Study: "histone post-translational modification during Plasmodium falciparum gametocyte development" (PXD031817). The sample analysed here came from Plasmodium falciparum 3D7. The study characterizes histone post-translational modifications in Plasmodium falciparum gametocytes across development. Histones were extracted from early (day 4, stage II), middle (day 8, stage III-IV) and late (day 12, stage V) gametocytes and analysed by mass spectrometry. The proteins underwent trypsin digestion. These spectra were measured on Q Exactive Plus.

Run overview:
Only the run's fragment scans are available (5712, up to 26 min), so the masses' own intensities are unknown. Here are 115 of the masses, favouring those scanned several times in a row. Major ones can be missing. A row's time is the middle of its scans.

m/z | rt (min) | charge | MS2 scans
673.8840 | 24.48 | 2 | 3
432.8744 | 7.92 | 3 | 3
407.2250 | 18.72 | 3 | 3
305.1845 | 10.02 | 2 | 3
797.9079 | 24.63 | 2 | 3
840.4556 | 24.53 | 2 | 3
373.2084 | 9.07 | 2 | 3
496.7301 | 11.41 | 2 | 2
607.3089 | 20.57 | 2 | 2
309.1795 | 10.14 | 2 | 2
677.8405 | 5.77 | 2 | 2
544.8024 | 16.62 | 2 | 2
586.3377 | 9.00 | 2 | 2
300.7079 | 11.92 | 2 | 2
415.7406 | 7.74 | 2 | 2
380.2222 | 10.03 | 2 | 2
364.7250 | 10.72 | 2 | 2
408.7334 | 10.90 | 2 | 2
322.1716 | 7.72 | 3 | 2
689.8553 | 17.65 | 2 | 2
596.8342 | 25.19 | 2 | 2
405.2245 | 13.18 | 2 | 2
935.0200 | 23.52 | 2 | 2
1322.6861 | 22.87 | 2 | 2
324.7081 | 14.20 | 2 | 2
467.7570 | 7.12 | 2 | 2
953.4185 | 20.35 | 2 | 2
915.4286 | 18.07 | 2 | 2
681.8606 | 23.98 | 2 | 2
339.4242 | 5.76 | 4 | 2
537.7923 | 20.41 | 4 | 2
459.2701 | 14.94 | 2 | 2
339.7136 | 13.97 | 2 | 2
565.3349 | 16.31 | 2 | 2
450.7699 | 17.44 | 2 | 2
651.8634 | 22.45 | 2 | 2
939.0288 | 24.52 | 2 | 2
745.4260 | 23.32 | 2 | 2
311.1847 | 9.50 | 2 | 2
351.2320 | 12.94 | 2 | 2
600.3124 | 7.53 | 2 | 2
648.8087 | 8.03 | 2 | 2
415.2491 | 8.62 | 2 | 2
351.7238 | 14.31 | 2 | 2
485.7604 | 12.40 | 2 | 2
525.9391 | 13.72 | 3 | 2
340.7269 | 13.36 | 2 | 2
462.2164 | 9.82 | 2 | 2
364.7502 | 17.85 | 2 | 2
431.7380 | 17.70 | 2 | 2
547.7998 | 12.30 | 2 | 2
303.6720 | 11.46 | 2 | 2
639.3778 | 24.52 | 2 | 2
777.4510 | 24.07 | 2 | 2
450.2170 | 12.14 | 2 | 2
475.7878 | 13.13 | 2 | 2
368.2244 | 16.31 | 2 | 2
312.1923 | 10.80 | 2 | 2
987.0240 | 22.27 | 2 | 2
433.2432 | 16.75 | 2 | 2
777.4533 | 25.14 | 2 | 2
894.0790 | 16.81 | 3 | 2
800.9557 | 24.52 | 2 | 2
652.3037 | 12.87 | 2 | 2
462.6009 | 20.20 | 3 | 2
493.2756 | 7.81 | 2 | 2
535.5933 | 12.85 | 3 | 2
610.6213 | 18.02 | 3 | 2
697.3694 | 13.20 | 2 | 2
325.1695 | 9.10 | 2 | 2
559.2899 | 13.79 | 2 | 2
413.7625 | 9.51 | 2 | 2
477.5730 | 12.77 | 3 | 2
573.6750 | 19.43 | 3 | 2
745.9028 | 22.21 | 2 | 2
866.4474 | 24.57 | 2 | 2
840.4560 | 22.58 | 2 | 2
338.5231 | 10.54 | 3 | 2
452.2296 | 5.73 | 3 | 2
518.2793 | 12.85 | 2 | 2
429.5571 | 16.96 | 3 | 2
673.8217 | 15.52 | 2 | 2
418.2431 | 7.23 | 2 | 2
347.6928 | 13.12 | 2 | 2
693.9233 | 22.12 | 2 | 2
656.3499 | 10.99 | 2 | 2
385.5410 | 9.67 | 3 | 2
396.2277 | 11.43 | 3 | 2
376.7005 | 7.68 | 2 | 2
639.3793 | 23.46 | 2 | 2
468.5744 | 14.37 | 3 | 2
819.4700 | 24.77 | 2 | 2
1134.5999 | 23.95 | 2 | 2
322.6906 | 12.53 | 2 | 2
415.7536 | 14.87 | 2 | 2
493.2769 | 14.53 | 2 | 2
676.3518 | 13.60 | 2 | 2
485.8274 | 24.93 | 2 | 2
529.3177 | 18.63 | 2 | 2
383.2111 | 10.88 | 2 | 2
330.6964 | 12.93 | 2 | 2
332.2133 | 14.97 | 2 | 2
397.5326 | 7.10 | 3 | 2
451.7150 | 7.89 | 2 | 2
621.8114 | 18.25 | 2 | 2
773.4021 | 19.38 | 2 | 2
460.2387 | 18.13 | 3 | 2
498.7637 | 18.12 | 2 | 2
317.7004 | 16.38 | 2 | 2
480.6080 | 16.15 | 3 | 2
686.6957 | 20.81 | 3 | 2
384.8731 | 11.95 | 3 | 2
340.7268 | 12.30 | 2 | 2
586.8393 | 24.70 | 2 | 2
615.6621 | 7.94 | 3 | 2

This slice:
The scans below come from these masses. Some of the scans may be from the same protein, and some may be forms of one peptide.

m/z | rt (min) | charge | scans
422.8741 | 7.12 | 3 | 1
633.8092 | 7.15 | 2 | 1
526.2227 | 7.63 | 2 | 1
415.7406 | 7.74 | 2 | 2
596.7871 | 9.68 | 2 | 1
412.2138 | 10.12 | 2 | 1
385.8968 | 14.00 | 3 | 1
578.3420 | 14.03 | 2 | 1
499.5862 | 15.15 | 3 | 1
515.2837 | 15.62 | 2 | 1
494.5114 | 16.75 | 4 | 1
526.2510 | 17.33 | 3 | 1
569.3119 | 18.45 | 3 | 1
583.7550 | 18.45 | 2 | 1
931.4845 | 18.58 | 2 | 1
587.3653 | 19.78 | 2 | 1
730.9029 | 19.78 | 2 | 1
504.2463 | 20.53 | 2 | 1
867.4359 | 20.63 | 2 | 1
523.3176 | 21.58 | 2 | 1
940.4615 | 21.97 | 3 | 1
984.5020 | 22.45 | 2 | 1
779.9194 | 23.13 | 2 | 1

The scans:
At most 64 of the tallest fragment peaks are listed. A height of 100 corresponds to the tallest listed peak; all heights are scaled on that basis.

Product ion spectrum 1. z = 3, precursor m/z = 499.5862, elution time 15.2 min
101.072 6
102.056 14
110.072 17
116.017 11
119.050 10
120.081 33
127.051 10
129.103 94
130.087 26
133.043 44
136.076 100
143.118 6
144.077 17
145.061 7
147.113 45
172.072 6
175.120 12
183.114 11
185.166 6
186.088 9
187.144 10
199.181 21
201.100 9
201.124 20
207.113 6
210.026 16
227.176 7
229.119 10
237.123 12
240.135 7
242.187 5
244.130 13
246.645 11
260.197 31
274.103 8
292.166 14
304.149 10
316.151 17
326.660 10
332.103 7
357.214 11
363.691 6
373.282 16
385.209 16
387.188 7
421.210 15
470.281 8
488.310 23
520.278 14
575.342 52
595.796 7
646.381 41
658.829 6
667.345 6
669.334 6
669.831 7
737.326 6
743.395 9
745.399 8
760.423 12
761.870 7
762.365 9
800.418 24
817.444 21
Peptide call: YKEVC[+57.0215]GNASDLLK
Assignment confidence: confident
Ions assigned:
102.06,imm(E)
129.10,y1-H2O
130.09,y1-NH3
133.04,imm(C(cam))
136.08,imm(Y)
144.08,internal GN-CO
147.11,y1
172.07,internal GN
186.09,internal NA
187.14,y3^2
199.18,internal LL-CO
201.12,internal EV-CO
227.18,internal LL
229.12,internal EV
242.19,y2-H2O
260.20,y2
274.10,internal ASD
292.17,b2
316.15,internal SDL
332.10,internal C[+57.0215]GN
357.21,internal KEV
373.28,y3
387.19,internal ASDL
421.21,b3
488.31,y4
520.28,b4
575.34,y5
646.38,y6
658.83,y12-NH3^2
667.35,y12^2
737.33,b6
743.40,y7-NH3
760.42,y7
800.42,y8-NH3
817.44,y8

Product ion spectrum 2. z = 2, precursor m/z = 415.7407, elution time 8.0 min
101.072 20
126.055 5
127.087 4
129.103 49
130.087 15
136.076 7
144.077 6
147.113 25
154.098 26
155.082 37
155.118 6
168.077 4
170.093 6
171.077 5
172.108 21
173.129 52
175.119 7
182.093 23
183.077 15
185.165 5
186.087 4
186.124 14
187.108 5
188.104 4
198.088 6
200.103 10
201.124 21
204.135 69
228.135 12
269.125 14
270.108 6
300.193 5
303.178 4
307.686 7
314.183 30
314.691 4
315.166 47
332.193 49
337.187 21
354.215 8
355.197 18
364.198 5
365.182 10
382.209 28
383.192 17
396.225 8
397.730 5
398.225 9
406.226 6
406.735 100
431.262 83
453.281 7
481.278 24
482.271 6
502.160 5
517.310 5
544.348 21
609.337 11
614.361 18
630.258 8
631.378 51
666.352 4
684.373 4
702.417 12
Peptide call: QASLVQGK
Assignment confidence: confident
Ions assigned:
101.07,a1
129.10,y1-H2O
130.09,y1-NH3
147.11,y1
172.11,a2
173.13,internal SL-CO
182.09,b2-H2O
183.08,b2-NH3
186.09,internal QG
186.12,y2-H2O
187.11,y2-NH3
200.10,b2
201.12,internal SL
204.14,y2
228.14,internal VQ
269.13,b3-H2O
270.11,b3-NH3
300.19,internal SLV
314.18,y3-H2O
315.17,y3-NH3
332.19,y3
382.21,b4-H2O
383.19,b4-NH3
406.74,precursor-H2O^2
431.26,y4
481.28,b5-H2O
544.35,y5
609.34,b6-H2O
631.38,y6
684.37,b7
702.42,y7

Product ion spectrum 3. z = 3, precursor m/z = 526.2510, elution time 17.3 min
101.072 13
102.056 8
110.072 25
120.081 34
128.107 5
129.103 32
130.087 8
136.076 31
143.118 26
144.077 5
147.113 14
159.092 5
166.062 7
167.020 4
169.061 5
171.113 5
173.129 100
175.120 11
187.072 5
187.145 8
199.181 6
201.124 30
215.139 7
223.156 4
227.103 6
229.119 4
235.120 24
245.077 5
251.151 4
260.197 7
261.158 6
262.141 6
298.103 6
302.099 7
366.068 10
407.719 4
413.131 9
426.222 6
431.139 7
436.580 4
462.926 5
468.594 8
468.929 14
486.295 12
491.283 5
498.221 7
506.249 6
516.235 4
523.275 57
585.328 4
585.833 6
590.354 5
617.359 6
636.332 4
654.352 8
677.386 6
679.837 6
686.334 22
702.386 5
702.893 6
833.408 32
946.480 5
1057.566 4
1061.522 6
Peptide call: TVEGEDIFYPHNR
Assignment confidence: confident
Ions assigned:
102.06,imm(E)
110.07,imm(H)
120.08,imm(F)
136.08,imm(Y)
169.06,internal EG-H2O
173.13,a2
175.12,y1
187.07,internal EG
201.12,b2
229.12,internal VE
235.12,internal PH
245.08,internal ED
261.16,internal IF
262.14,y4^2
302.10,internal GED
426.22,y3
431.14,internal EGED
498.22,b5-H2O
506.25,y4-NH3
516.24,b5
523.28,y4
686.33,y5
833.41,y6
1061.52,y8

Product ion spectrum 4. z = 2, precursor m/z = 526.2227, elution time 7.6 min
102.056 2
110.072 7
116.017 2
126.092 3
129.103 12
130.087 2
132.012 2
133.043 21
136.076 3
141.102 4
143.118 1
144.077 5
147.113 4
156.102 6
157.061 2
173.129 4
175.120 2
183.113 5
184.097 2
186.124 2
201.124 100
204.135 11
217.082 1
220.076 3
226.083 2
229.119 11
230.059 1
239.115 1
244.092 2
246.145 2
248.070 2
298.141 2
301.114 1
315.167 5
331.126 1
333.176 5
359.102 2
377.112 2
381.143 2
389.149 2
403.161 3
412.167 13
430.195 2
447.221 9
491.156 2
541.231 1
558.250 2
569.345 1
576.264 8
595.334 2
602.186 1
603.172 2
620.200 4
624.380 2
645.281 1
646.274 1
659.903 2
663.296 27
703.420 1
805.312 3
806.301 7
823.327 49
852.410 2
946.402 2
Peptide call: DIC[+57.0215]SENEGK
Assignment confidence: confident
Ions assigned:
102.06,imm(E)
129.10,y1-H2O
130.09,y1-NH3
133.04,imm(C(cam))
147.11,y1
186.12,y2-H2O
201.12,a2
204.14,y2
217.08,internal SE
220.08,internal C[+57.0215]S-CO
226.08,internal EN-H2O
229.12,b2
230.06,internal C[+57.0215]S-H2O
244.09,internal EN
248.07,internal C[+57.0215]S
301.11,internal NEG
315.17,y3-H2O
331.13,internal SEN
333.18,y3
359.10,internal C[+57.0215]SE-H2O
377.11,internal C[+57.0215]SE
389.15,b3
403.16,y7-H2O^2
412.17,y7^2
430.20,y4-NH3
447.22,y4
491.16,internal C[+57.0215]SEN
558.25,y5-H2O
576.26,y5
645.28,y6-H2O
646.27,y6-NH3
663.30,y6
805.31,y7-H2O
806.30,y7-NH3
823.33,y7

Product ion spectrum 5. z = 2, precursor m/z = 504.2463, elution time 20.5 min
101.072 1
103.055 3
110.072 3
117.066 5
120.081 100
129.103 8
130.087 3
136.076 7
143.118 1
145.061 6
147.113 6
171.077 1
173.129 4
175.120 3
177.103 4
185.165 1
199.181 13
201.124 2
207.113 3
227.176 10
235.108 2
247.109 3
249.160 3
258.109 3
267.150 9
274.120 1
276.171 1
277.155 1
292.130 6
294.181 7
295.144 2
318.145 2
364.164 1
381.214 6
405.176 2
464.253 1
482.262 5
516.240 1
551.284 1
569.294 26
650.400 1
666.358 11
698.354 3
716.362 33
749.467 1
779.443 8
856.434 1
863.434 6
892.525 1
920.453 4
Peptide call: SGFFSTSFK
Assignment confidence: confident
Ions assigned:
117.07,a2
120.08,imm(F)
129.10,y1-H2O
130.09,y1-NH3
145.06,b2
147.11,y1
207.11,internal FS-CO
235.11,internal FS
267.15,internal FF-CO
274.12,b3-H2O
276.17,y2-H2O
277.16,y2-NH3
292.13,b3
294.18,y2
295.14,internal FF
381.21,y3
464.25,y4-H2O
482.26,y4
551.28,y5-H2O
569.29,y5
698.35,y6-H2O
716.36,y6
863.43,y7
920.45,y8

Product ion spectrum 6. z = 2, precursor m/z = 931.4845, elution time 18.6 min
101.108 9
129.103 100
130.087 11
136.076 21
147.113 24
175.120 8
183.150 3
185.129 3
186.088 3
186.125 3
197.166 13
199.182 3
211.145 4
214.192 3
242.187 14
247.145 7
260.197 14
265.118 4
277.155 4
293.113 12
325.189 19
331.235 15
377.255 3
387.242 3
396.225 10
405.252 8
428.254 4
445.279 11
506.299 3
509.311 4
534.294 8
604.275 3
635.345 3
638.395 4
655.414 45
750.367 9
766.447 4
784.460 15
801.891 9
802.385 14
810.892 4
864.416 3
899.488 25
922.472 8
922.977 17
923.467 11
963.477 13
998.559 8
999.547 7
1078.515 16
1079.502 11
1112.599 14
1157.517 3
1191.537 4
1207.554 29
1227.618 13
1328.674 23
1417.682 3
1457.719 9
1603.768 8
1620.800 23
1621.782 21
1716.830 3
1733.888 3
Peptide call: KIYETDNVDEPLNAIK
Assignment confidence: confident
Ions assigned:
101.11,a1
129.10,y1-H2O
130.09,y1-NH3
136.08,imm(Y)
147.11,y1
183.15,internal PL-CO
185.13,internal AI
186.09,internal NA
211.15,internal PL
214.19,a2
242.19,b2
260.20,y2
265.12,internal YE-CO
277.16,internal IY
293.11,internal YE
325.19,internal PLN
331.24,y3
377.26,a3
387.24,b3-H2O
396.23,internal PLNA
405.25,b3
428.25,y4-NH3
445.28,y4
506.30,a4
509.31,internal PLNAI
534.29,b4
604.28,b10^2
635.35,b5
638.40,y6-NH3
655.41,y6
750.37,b6
766.45,y7-H2O
784.46,y7
801.89,b14^2
802.39,y14-NH3^2
810.89,y14^2
864.42,b7
899.49,y8
922.47,precursor-H2O^2
922.98,precursor-NH3^2
963.48,b8
998.56,y9
1078.52,b9
1112.60,y10
1207.55,b10
1227.62,y11
1328.67,y12
1417.68,b12
1457.72,y13
1603.77,y14-NH3
1620.80,y14
1716.83,y15-NH3
1733.89,y15

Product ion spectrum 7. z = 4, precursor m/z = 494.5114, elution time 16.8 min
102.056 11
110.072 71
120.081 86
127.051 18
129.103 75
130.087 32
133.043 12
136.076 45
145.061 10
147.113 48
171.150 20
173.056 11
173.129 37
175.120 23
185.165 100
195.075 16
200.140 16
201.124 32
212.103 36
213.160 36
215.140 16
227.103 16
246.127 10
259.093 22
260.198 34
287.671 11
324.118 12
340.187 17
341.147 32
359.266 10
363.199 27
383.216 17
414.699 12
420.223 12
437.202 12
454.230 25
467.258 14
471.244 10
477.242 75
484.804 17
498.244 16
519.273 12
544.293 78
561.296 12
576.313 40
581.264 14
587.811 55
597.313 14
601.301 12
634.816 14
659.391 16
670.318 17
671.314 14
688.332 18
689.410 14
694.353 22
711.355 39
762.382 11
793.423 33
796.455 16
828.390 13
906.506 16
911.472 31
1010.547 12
Peptide call: NPEIFSISPGHHHYVLK
Assignment confidence: confident
Ions assigned:
102.06,imm(E)
110.07,imm(H)
120.08,imm(F)
129.10,y1-H2O
130.09,y1-NH3
136.08,imm(Y)
147.11,y1
173.13,internal SI-CO
185.17,internal VL-CO
195.08,b2-NH3
201.12,internal SI
212.10,b2
213.16,internal VL
227.10,internal PE
260.20,y2
324.12,b3-NH3
340.19,internal PEI
341.15,b3
359.27,y3
363.20,y9^3
437.20,b4-NH3
454.23,b4
467.26,y7^2
544.29,y9^2
587.81,y10^2
601.30,b5
659.39,y5
670.32,b6-H2O
688.33,b6
796.46,y6

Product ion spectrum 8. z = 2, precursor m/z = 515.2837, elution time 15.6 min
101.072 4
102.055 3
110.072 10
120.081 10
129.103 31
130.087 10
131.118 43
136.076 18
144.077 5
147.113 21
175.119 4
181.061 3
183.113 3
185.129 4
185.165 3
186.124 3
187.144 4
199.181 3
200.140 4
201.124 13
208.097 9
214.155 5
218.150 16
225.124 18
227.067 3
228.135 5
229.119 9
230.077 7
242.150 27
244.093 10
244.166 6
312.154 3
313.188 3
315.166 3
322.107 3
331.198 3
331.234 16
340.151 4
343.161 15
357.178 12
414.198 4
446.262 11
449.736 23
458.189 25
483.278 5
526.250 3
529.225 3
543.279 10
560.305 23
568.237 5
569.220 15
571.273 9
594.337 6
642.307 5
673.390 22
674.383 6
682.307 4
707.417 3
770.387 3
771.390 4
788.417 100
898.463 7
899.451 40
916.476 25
Peptide call: IQDINDLAK
Assignment confidence: confident
Ions assigned:
101.07,imm(Q)
129.10,y1-H2O
130.09,y1-NH3
147.11,y1
185.13,internal LA
200.14,y2-H2O
201.12,y2-NH3
214.16,a2
218.15,y2
225.12,b2-NH3
228.14,internal IN
229.12,internal DI
230.08,internal ND
242.15,b2
244.09,internal QD
331.23,y3
340.15,b3-NH3
343.16,internal DIN
357.18,b3
414.20,internal NDLA
446.26,y4
449.74,y8-H2O^2
458.19,internal DIND
543.28,y5-NH3
560.31,y5
673.39,y6
682.31,b6-NH3
771.39,y7-NH3
788.42,y7
898.46,y8-H2O
899.45,y8-NH3
916.48,y8

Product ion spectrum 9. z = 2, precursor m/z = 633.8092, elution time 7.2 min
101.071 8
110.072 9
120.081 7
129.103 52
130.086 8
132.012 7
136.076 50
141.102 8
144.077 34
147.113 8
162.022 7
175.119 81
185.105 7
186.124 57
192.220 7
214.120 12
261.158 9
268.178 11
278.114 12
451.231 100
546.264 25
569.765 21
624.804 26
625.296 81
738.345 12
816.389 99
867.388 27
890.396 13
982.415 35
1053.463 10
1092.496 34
Peptide call: KRDEATDFER
Assignment confidence: confident
Ions assigned:
120.08,imm(F)
175.12,y1
268.18,b2-NH3
451.23,y3
569.77,y9^2
624.80,precursor-H2O^2
625.30,precursor-NH3^2
738.35,y6
816.39,b7
867.39,y7
982.42,y8
1092.50,b9

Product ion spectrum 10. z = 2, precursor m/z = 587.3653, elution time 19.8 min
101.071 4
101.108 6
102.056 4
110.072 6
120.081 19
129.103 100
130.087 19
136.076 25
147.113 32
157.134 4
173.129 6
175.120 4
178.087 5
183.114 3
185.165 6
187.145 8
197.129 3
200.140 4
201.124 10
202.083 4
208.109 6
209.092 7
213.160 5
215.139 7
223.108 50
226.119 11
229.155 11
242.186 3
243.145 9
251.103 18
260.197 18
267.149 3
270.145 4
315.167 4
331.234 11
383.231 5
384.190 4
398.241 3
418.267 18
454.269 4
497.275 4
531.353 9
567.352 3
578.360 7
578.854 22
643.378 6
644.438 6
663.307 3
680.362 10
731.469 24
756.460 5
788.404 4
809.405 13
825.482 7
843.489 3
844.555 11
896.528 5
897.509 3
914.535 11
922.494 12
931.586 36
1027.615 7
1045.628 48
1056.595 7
Peptide call: KNSLSLLSALK
Assignment confidence: confident
Ions assigned:
101.11,a1
129.10,y1-H2O
130.09,y1-NH3
147.11,y1
173.13,internal SL-CO
183.11,internal SL-H2O
201.12,internal SL
202.08,internal NS
226.12,b2-NH3
242.19,y2-H2O
243.15,b2
260.20,y2
315.17,internal NSL
331.23,y3
418.27,y4
531.35,y5
578.36,precursor-H2O^2
578.85,precursor-NH3^2
643.38,b6
644.44,y6
731.47,y7
756.46,b7
825.48,b8-H2O
843.49,b8
844.56,y8
896.53,b9-H2O
897.51,b9-NH3
914.54,b9
931.59,y9
1027.62,b10
1045.63,y10

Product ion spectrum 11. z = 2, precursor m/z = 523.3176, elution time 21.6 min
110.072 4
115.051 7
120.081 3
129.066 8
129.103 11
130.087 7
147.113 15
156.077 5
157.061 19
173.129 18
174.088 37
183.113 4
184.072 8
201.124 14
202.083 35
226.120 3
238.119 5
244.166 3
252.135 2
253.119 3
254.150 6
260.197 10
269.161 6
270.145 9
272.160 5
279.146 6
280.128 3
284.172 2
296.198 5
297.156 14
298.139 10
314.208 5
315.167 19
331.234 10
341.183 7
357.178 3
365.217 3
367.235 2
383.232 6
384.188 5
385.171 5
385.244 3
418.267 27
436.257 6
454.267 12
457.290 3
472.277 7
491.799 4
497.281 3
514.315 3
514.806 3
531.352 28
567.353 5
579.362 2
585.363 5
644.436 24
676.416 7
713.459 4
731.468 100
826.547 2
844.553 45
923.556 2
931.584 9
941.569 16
Against scan 10, the neutral mass is about 128.10 Da lighter. Shared peaks include that scan's y2, y3, y4, y5, y6, y7, y8 and y9.
Peptide call: NSLSLLSALK
Assignment confidence: confident
Ions assigned:
129.10,y1-H2O
130.09,y1-NH3
147.11,y1
173.13,internal SL-CO
174.09,a2
183.11,internal SL-H2O
184.07,b2-H2O
201.12,internal SL
202.08,b2
254.15,internal LSA-H2O
260.20,y2
272.16,internal LSA
297.16,b3-H2O
298.14,b3-NH3
314.21,y3-NH3
315.17,b3
331.23,y3
384.19,b4-H2O
385.17,b4-NH3
385.24,internal LLSA
418.27,y4
457.29,y9-H2O^2
514.32,precursor-H2O^2
514.81,precursor-NH3^2
531.35,y5
644.44,y6
713.46,y7-H2O
731.47,y7
826.55,y8-H2O
844.55,y8
931.58,y9

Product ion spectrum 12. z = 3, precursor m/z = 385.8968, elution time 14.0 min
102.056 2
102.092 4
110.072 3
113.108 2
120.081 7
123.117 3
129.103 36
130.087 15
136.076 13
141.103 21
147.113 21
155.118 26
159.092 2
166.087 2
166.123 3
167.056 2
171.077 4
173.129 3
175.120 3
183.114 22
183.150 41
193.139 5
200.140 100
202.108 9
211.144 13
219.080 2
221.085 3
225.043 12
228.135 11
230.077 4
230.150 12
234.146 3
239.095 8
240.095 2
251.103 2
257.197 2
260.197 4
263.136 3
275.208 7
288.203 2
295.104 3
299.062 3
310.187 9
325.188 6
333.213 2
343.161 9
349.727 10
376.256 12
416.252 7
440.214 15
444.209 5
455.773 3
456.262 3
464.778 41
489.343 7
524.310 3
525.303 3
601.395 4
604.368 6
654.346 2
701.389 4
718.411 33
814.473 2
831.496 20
Peptide call: NIPLNDITKK
Assignment confidence: confident
Ions assigned:
129.10,y1-H2O
130.09,y1-NH3
147.11,y1
183.15,internal IP-CO
200.14,a2
211.14,internal IP
228.14,b2
230.08,internal ND
230.15,internal TK
257.20,y2-H2O
275.21,y2
310.19,y8^3
325.19,b3
343.16,internal LND
376.26,y3
416.25,y7^2
440.21,internal PLND
444.21,internal NDIT
455.77,y8-H2O^2
456.26,y8-NH3^2
464.78,y8^2
489.34,y4
604.37,y5
654.35,internal PLNDIT
701.39,y6-NH3
718.41,y6
814.47,y7-NH3
831.50,y7

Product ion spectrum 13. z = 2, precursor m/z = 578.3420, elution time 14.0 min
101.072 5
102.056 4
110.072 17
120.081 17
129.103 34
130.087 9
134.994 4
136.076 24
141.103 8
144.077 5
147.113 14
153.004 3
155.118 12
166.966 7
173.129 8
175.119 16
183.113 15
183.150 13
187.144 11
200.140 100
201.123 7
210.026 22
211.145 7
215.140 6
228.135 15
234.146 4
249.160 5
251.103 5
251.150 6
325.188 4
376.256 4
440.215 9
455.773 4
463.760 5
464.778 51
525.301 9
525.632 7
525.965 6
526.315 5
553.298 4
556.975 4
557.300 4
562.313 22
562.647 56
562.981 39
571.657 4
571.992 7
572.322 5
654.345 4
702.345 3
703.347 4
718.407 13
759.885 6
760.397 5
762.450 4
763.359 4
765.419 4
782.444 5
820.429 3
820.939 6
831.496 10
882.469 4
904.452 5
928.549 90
Same neutral mass as scan 12, in a different charge state and at about the same time. Recurring here: that scan's b2, b3, y1, y3, y6, y7 and y8^2.
Peptide call: NIPLNDITKK
Assignment confidence: confident
Ions assigned:
129.10,y1-H2O
130.09,y1-NH3
147.11,y1
200.14,a2
228.14,b2
325.19,b3
376.26,y3
440.22,internal PLND
455.77,y8-H2O^2
464.78,y8^2
553.30,internal PLNDI
654.35,internal PLNDIT
718.41,y6
831.50,y7
928.55,y8

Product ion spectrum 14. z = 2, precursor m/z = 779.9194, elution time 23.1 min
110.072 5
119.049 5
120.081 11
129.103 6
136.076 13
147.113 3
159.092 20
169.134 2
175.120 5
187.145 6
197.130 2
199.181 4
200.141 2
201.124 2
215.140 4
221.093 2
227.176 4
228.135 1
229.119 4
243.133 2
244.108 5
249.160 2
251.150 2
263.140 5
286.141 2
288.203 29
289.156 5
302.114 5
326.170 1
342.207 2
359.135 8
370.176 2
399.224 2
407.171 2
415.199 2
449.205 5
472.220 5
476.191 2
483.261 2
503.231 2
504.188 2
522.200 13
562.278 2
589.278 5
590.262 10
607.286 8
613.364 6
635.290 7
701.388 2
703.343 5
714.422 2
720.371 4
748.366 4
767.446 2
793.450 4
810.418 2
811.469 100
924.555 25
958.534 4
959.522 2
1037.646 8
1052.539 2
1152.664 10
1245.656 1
Peptide call: YGWDLLPTPIDLR
Assignment confidence: confident
Ions assigned:
136.08,imm(Y)
159.09,imm(W)
175.12,y1
199.18,internal LL-CO
201.12,internal DL-CO
221.09,b2
227.18,internal LL
229.12,internal DL
244.11,internal GW
288.20,y2
302.11,internal WD
326.17,internal PID
359.14,internal GWD
407.17,b3
415.20,internal WDL
472.22,internal GWDL
504.19,b4-H2O
522.20,b4
607.29,a5
613.36,y5
635.29,b5
714.42,y6
720.37,a6
748.37,b6
793.45,y7-H2O
811.47,y7
924.56,y8
1037.65,y9
1152.66,y10

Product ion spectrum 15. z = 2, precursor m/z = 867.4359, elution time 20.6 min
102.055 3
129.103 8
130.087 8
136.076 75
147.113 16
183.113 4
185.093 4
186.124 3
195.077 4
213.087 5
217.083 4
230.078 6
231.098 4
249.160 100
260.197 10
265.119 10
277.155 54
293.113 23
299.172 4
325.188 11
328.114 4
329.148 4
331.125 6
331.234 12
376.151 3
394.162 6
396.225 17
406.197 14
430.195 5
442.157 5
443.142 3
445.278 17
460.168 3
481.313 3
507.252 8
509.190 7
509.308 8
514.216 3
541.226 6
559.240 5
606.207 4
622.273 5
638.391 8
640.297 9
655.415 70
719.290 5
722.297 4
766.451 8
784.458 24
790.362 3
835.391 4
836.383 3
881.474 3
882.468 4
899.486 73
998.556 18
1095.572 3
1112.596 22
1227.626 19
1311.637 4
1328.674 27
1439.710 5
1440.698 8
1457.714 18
Relative to scan 6, this peptide measures about 128.10 Da lighter. The peaks in common include scan 6's y6, y7, y8, y9, y10, y11, y12 and y13. Moved by the same mass: scan 6's b3 to 277.16 (b2 here), b4 to 406.20 (b3 here), b5 to 507.25 (b4 here), b6 to 622.27 (b5 here), b8 to 835.39 (b7 here).
Peptide call: IYETDNVDEPLNAIK
Assignment confidence: confident
Ions assigned:
102.06,imm(E)
129.10,y1-H2O
130.09,y1-NH3
136.08,imm(Y)
147.11,y1
213.09,internal ET-H2O
217.08,internal TD
230.08,internal DN
231.10,internal ET
249.16,a2
260.20,y2
265.12,internal YE-CO
277.16,b2
293.11,internal YE
299.17,internal LNA
325.19,internal PLN
329.15,internal DNV
331.13,internal TDN
331.23,y3
376.15,internal YET-H2O
394.16,internal YET
396.23,internal PLNA
406.20,b3
430.20,internal TDNV
445.28,y4
460.17,internal ETDN
507.25,b4
509.19,internal YETD
509.31,internal PLNAI
622.27,b5
638.39,y6-NH3
655.42,y6
719.29,b6-NH3
766.45,y7-H2O
784.46,y7
835.39,b7
881.47,y8-H2O
899.49,y8
998.56,y9
1095.57,y10-NH3
1112.60,y10
1227.63,y11
1311.64,y12-NH3
1328.67,y12
1439.71,y13-H2O
1440.70,y13-NH3
1457.71,y13

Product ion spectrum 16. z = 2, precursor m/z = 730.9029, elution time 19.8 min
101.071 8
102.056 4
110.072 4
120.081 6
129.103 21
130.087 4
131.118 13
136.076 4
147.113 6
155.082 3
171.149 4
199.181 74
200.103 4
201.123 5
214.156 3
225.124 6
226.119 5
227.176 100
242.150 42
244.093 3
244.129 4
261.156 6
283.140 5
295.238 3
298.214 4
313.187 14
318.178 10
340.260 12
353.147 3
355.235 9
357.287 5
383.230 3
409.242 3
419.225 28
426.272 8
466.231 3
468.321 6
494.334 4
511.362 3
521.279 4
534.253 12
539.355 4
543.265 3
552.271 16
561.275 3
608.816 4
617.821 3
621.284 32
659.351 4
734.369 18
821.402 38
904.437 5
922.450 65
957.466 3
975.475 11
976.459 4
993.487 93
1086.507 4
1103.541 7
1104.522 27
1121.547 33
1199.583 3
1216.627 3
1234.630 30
Peptide call: LLLQATSLSDTGNK
Assignment confidence: confident
Ions assigned:
101.07,imm(Q)
129.10,y1-H2O
130.09,y1-NH3
147.11,y1
199.18,a2
200.10,internal QA
201.12,internal SL
214.16,internal LQ-CO
227.18,b2
242.15,internal LQ
244.13,y2-NH3
261.16,y2
313.19,internal LQA
318.18,y3
340.26,b3
355.24,internal LLQ
419.23,y4
426.27,internal LLQA
468.32,b4
511.36,a5
534.25,y5
539.36,b5
552.27,y11-H2O^2
561.28,y11^2
608.82,y12-H2O^2
617.82,y12^2
621.28,y6
734.37,y7
821.40,y8
904.44,y9-H2O
922.45,y9
975.48,y10-H2O
976.46,y10-NH3
993.49,y10
1103.54,y11-H2O
1104.52,y11-NH3
1121.55,y11
1216.63,y12-H2O
1234.63,y12

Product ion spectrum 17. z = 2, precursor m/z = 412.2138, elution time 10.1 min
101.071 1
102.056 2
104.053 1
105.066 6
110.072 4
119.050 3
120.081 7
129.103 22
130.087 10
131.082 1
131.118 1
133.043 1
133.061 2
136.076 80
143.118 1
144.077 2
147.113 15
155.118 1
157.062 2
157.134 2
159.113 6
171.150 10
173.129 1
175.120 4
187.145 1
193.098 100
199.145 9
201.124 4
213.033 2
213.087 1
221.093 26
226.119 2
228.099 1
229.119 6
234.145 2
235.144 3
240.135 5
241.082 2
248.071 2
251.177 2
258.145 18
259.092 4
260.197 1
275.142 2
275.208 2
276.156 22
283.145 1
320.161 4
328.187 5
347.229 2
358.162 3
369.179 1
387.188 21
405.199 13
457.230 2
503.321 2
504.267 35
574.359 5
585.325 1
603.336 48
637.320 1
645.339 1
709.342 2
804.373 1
Peptide call: GYVVEEK
Assignment confidence: confident
Ions assigned:
102.06,imm(E)
129.10,y1-H2O
130.09,y1-NH3
136.08,imm(Y)
147.11,y1
171.15,internal VV-CO
193.10,a2
199.15,internal VV
201.12,internal VE-CO
221.09,b2
229.12,internal VE
241.08,internal EE-H2O
258.15,y2-H2O
259.09,internal EE
276.16,y2
320.16,b3
328.19,internal VVE
358.16,internal VEE
387.19,y3-H2O
405.20,y3
457.23,internal VVEE
504.27,y4
585.33,y5-H2O
603.34,y5

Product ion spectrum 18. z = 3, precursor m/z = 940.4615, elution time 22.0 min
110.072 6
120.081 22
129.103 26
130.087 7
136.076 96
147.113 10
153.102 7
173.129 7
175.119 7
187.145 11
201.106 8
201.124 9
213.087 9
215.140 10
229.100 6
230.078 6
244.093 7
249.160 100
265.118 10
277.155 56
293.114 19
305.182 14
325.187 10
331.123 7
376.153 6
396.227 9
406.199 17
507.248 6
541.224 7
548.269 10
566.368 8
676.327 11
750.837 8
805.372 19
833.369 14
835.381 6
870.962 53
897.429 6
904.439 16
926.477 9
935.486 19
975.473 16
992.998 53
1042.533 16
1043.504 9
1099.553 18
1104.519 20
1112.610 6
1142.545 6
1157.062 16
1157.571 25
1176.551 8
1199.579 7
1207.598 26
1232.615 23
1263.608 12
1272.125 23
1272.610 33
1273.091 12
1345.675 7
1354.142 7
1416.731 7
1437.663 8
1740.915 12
Compared with scan 15, the neutral mass is about 1085.51 Da heavier. Shared peaks include that scan's b2, b3, b4, b7 and y1. Shifted by that mass: scan 15's y3 to 1416.73 (y13 here), y6 to 1740.92 (y16 here).
Peptide call: IYETDNVDEPLNAIKEAVEQNESAK
Assignment confidence: confident
Ions assigned:
129.10,y1-H2O
130.09,y1-NH3
136.08,imm(Y)
147.11,y1
201.12,y2-NH3
230.08,internal DN
244.09,internal NE
249.16,a2
265.12,internal YE-CO
277.16,b2
293.11,internal YE
305.18,y3
325.19,internal PLN
331.12,internal TDN
396.23,internal PLNA
406.20,b3
507.25,b4
548.27,y5
676.33,y6
805.37,y7
835.38,b7
870.96,y16^2
904.44,y8
926.48,y17-H2O^2
935.49,y17^2
975.47,y9
993.00,y18^2
1042.53,y19^2
1099.55,y20^2
1104.52,y10
1157.06,y21^2
1157.57,y21^2 13C
1207.60,y22^2
1232.62,y11
1263.61,y23-NH3^2
1416.73,y13
1740.92,y16

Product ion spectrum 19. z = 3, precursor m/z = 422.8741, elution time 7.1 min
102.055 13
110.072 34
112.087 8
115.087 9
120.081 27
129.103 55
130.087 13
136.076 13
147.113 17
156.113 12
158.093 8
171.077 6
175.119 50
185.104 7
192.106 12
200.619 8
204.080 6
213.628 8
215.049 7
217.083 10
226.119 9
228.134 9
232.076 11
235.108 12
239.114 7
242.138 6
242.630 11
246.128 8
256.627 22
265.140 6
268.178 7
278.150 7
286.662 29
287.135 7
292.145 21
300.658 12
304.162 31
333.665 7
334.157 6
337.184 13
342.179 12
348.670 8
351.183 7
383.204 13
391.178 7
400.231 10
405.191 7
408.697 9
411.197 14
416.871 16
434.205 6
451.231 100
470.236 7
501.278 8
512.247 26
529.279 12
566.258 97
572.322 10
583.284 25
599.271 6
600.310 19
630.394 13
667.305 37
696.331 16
Peptide call: KRDEATDFER
Assignment confidence: confident
Ions assigned:
102.06,imm(E)
112.09,imm(R-NH3)
120.08,imm(F)
158.09,y1-NH3
175.12,y1
192.11,b3-NH3^2
200.62,b3^2
217.08,internal TD
226.12,y3^2
256.63,b4-NH3^2
265.14,b4^2
268.18,b2-NH3
287.14,y2-NH3
292.15,b5-NH3^2
300.66,b5^2
304.16,y2
334.16,y5^2
342.18,b6-H2O^2
351.18,b6^2
383.20,b3-NH3
400.23,b3
408.70,b7^2
416.87,precursor-H2O^3
434.21,y3-NH3
451.23,y3
501.28,a4
512.25,b4-NH3
529.28,b4
566.26,y4
583.28,b5-NH3
600.31,b5
667.31,y5

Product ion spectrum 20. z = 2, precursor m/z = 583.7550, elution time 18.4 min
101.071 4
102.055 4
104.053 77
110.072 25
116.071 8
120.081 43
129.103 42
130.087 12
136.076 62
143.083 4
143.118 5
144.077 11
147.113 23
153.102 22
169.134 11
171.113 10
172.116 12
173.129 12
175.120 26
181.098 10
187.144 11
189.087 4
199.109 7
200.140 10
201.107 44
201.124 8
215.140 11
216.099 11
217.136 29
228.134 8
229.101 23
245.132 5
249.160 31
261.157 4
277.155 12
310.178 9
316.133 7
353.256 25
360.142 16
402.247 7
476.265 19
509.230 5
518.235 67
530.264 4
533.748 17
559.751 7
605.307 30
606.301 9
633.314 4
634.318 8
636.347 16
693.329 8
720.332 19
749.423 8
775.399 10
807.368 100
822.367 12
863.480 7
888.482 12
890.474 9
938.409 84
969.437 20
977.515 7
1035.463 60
Peptide call: MPMSDEMLGR
Assignment confidence: confident
Ions assigned:
102.06,imm(E)
104.05,imm(M)
143.12,internal LG-CO
171.11,internal LG
175.12,y1
201.11,a2
217.14,internal ML-CO
229.10,b2
245.13,internal ML
316.13,internal PMS
360.14,b3
476.27,y4
509.23,y9-H2O^2
518.24,y9^2
605.31,y5
720.33,y6
807.37,y7
938.41,y8
1035.46,y9

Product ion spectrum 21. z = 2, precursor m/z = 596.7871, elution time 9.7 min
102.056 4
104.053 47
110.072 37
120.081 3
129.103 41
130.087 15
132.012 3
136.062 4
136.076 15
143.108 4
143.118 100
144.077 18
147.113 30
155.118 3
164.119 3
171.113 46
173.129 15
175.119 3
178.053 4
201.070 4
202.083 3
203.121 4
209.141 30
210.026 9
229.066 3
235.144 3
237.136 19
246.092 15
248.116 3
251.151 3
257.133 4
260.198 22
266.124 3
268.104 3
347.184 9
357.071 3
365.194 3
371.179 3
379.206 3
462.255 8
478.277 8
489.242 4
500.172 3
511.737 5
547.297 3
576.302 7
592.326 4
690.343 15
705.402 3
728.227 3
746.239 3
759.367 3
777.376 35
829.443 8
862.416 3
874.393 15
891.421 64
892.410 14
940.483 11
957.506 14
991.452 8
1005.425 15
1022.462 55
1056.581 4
Peptide call: AVMNSNNSDIK
Assignment confidence: confident
Ions assigned:
104.05,imm(M)
129.10,y1-H2O
130.09,y1-NH3
143.12,a2
147.11,y1
171.11,b2
202.08,internal NS
246.09,internal MN
260.20,y2
462.26,y4
511.74,y9^2
576.30,y5
690.34,y6
759.37,y7-H2O
777.38,y7
874.39,y8-NH3
891.42,y8
1005.43,y9-NH3
1022.46,y9

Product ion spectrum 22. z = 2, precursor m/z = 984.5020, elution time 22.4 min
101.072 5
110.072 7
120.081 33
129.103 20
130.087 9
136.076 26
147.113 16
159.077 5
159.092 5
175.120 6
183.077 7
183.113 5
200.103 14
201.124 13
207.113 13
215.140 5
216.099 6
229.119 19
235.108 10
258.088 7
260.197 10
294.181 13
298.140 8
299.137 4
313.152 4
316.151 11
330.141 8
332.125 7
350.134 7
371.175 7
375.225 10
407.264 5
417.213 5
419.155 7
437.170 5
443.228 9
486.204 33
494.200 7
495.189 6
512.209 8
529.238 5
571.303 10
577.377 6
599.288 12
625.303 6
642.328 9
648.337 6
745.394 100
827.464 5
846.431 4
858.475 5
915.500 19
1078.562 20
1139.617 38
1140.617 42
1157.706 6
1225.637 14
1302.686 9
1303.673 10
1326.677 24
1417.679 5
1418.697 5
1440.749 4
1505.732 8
Peptide call: AQTGGNITFYGIPC[+57.0215]IDIK
Assignment confidence: confident
Ions assigned:
101.07,imm(Q)
120.08,imm(F)
129.10,y1-H2O
130.09,y1-NH3
136.08,imm(Y)
147.11,y1
159.08,internal TG
183.08,b2-NH3
200.10,b2
201.12,internal ID-CO
215.14,internal IT
216.10,internal TGG
229.12,internal ID
260.20,y2
330.14,internal TGGN
371.18,internal IPC[+57.0215]
375.23,y3
486.20,internal PC[+57.0215]ID
512.21,b6-NH3
529.24,b6
599.29,internal PC[+57.0215]IDI
642.33,b7
648.34,y5
745.39,y6
858.48,y7
915.50,y8
1078.56,y9
1225.64,y10
1326.68,y11

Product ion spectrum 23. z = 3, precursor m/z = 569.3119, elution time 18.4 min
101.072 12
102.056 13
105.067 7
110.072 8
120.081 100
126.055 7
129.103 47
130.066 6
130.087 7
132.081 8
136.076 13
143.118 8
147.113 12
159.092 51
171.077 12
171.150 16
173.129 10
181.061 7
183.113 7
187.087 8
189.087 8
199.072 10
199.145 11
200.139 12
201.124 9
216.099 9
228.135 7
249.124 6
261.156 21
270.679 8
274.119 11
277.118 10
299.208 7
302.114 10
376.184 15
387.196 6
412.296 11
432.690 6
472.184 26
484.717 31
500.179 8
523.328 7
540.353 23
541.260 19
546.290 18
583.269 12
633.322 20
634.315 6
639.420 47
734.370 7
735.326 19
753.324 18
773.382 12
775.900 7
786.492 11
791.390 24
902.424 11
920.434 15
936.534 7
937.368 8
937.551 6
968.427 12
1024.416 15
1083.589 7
Peptide call: KAVIQVFEGTSGIDNK
Assignment confidence: confident
Ions assigned:
101.07,imm(Q)
102.06,imm(E)
120.08,imm(F)
129.10,y1-H2O
130.09,y1-NH3
147.11,y1
171.08,internal TS-H2O
183.11,b2-NH3
189.09,internal TS
200.14,b2
228.14,internal QV
249.12,internal FE-CO
261.16,y2
270.68,b5^2
277.12,internal FE
299.21,b3
376.18,y3
387.20,y8-H2O^2
412.30,b4
523.33,b5-NH3
540.35,b5
546.29,y5
633.32,y6
639.42,b6
734.37,y7
773.38,y8-H2O
786.49,b7
791.39,y8
902.42,y9-H2O
920.43,y9

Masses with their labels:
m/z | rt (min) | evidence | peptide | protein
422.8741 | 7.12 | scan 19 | KRDEATDFER | 60S ribosomal protein L14, putative (Q8ILE8)
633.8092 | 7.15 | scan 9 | KRDEATDFER | 60S ribosomal protein L14, putative (Q8ILE8)
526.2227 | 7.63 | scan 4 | DIC[+57.0215]SENEGK | HT1
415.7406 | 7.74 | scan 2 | QASLVQGK | VAPB
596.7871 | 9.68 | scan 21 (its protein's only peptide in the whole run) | AVMNSNNSDIK | Uncharacterized protein (C6S3I8) (rests on one peptide)
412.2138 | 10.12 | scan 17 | GYVVEEK | LCCL domain-containing protein (Q8IKW0)
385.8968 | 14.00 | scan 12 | NIPLNDITKK | LCCL domain-containing protein (Q8IKW0)
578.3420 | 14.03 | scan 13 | NIPLNDITKK | LCCL domain-containing protein (Q8IKW0)
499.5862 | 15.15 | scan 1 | YKEVC[+57.0215]GNASDLLK | LCCL domain-containing protein (Q8IKW0)
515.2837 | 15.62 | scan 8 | IQDINDLAK | LCCL domain-containing protein (Q8IKW0)
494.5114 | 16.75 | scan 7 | NPEIFSISPGHHHYVLK | LCCL domain-containing protein (Q8IKW0)
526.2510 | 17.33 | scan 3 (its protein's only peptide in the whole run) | TVEGEDIFYPHNR | ATP synthase-associated protein, putative (Q9NLB1) (rests on one peptide)
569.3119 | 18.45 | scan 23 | KAVIQVFEGTSGIDNK | VAPB
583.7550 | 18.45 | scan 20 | MPMSDEMLGR | VAPB
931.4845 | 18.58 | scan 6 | KIYETDNVDEPLNAIK | HT1
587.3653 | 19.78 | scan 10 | KNSLSLLSALK | HT1
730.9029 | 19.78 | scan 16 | LLLQATSLSDTGNK | LCCL domain-containing protein (Q8IKW0)
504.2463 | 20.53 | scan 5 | SGFFSTSFK | HT1
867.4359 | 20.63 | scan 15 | IYETDNVDEPLNAIK | HT1
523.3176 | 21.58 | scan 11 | NSLSLLSALK | HT1
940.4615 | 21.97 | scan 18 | IYETDNVDEPLNAIKEAVEQNESAK | HT1
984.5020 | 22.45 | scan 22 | AQTGGNITFYGIPC[+57.0215]IDIK | LCCL domain-containing protein (Q8IKW0)
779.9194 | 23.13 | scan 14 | YGWDLLPTPIDLR | LCCL domain-containing protein (Q8IKW0)

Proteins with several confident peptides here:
- Scans 1, 7, 8, 12, 13, 14, 16, 17 and 22: 8 peptides of LCCL domain-containing protein (PF3D7_1451600, Q8IKW0). These scans cover residues 138-150, 153-161, 170-183, 210-216, 468-477, 638-654, 674-691 and 739-751 of its 865 residues.
- Scans 2, 20 and 23: 3 peptides of V-type proton ATPase subunit B (VAPB, Q25691). These scans cover residues 78-93, 106-115 and 194-201 of its 494 residues.
- Scans 4, 5, 6, 10, 11, 15 and 18: 7 peptides of Hexose transporter 1 (HT1, Q7KWJ5). These scans cover residues 7-15, 20-28 and 251-287 of its 504 residues.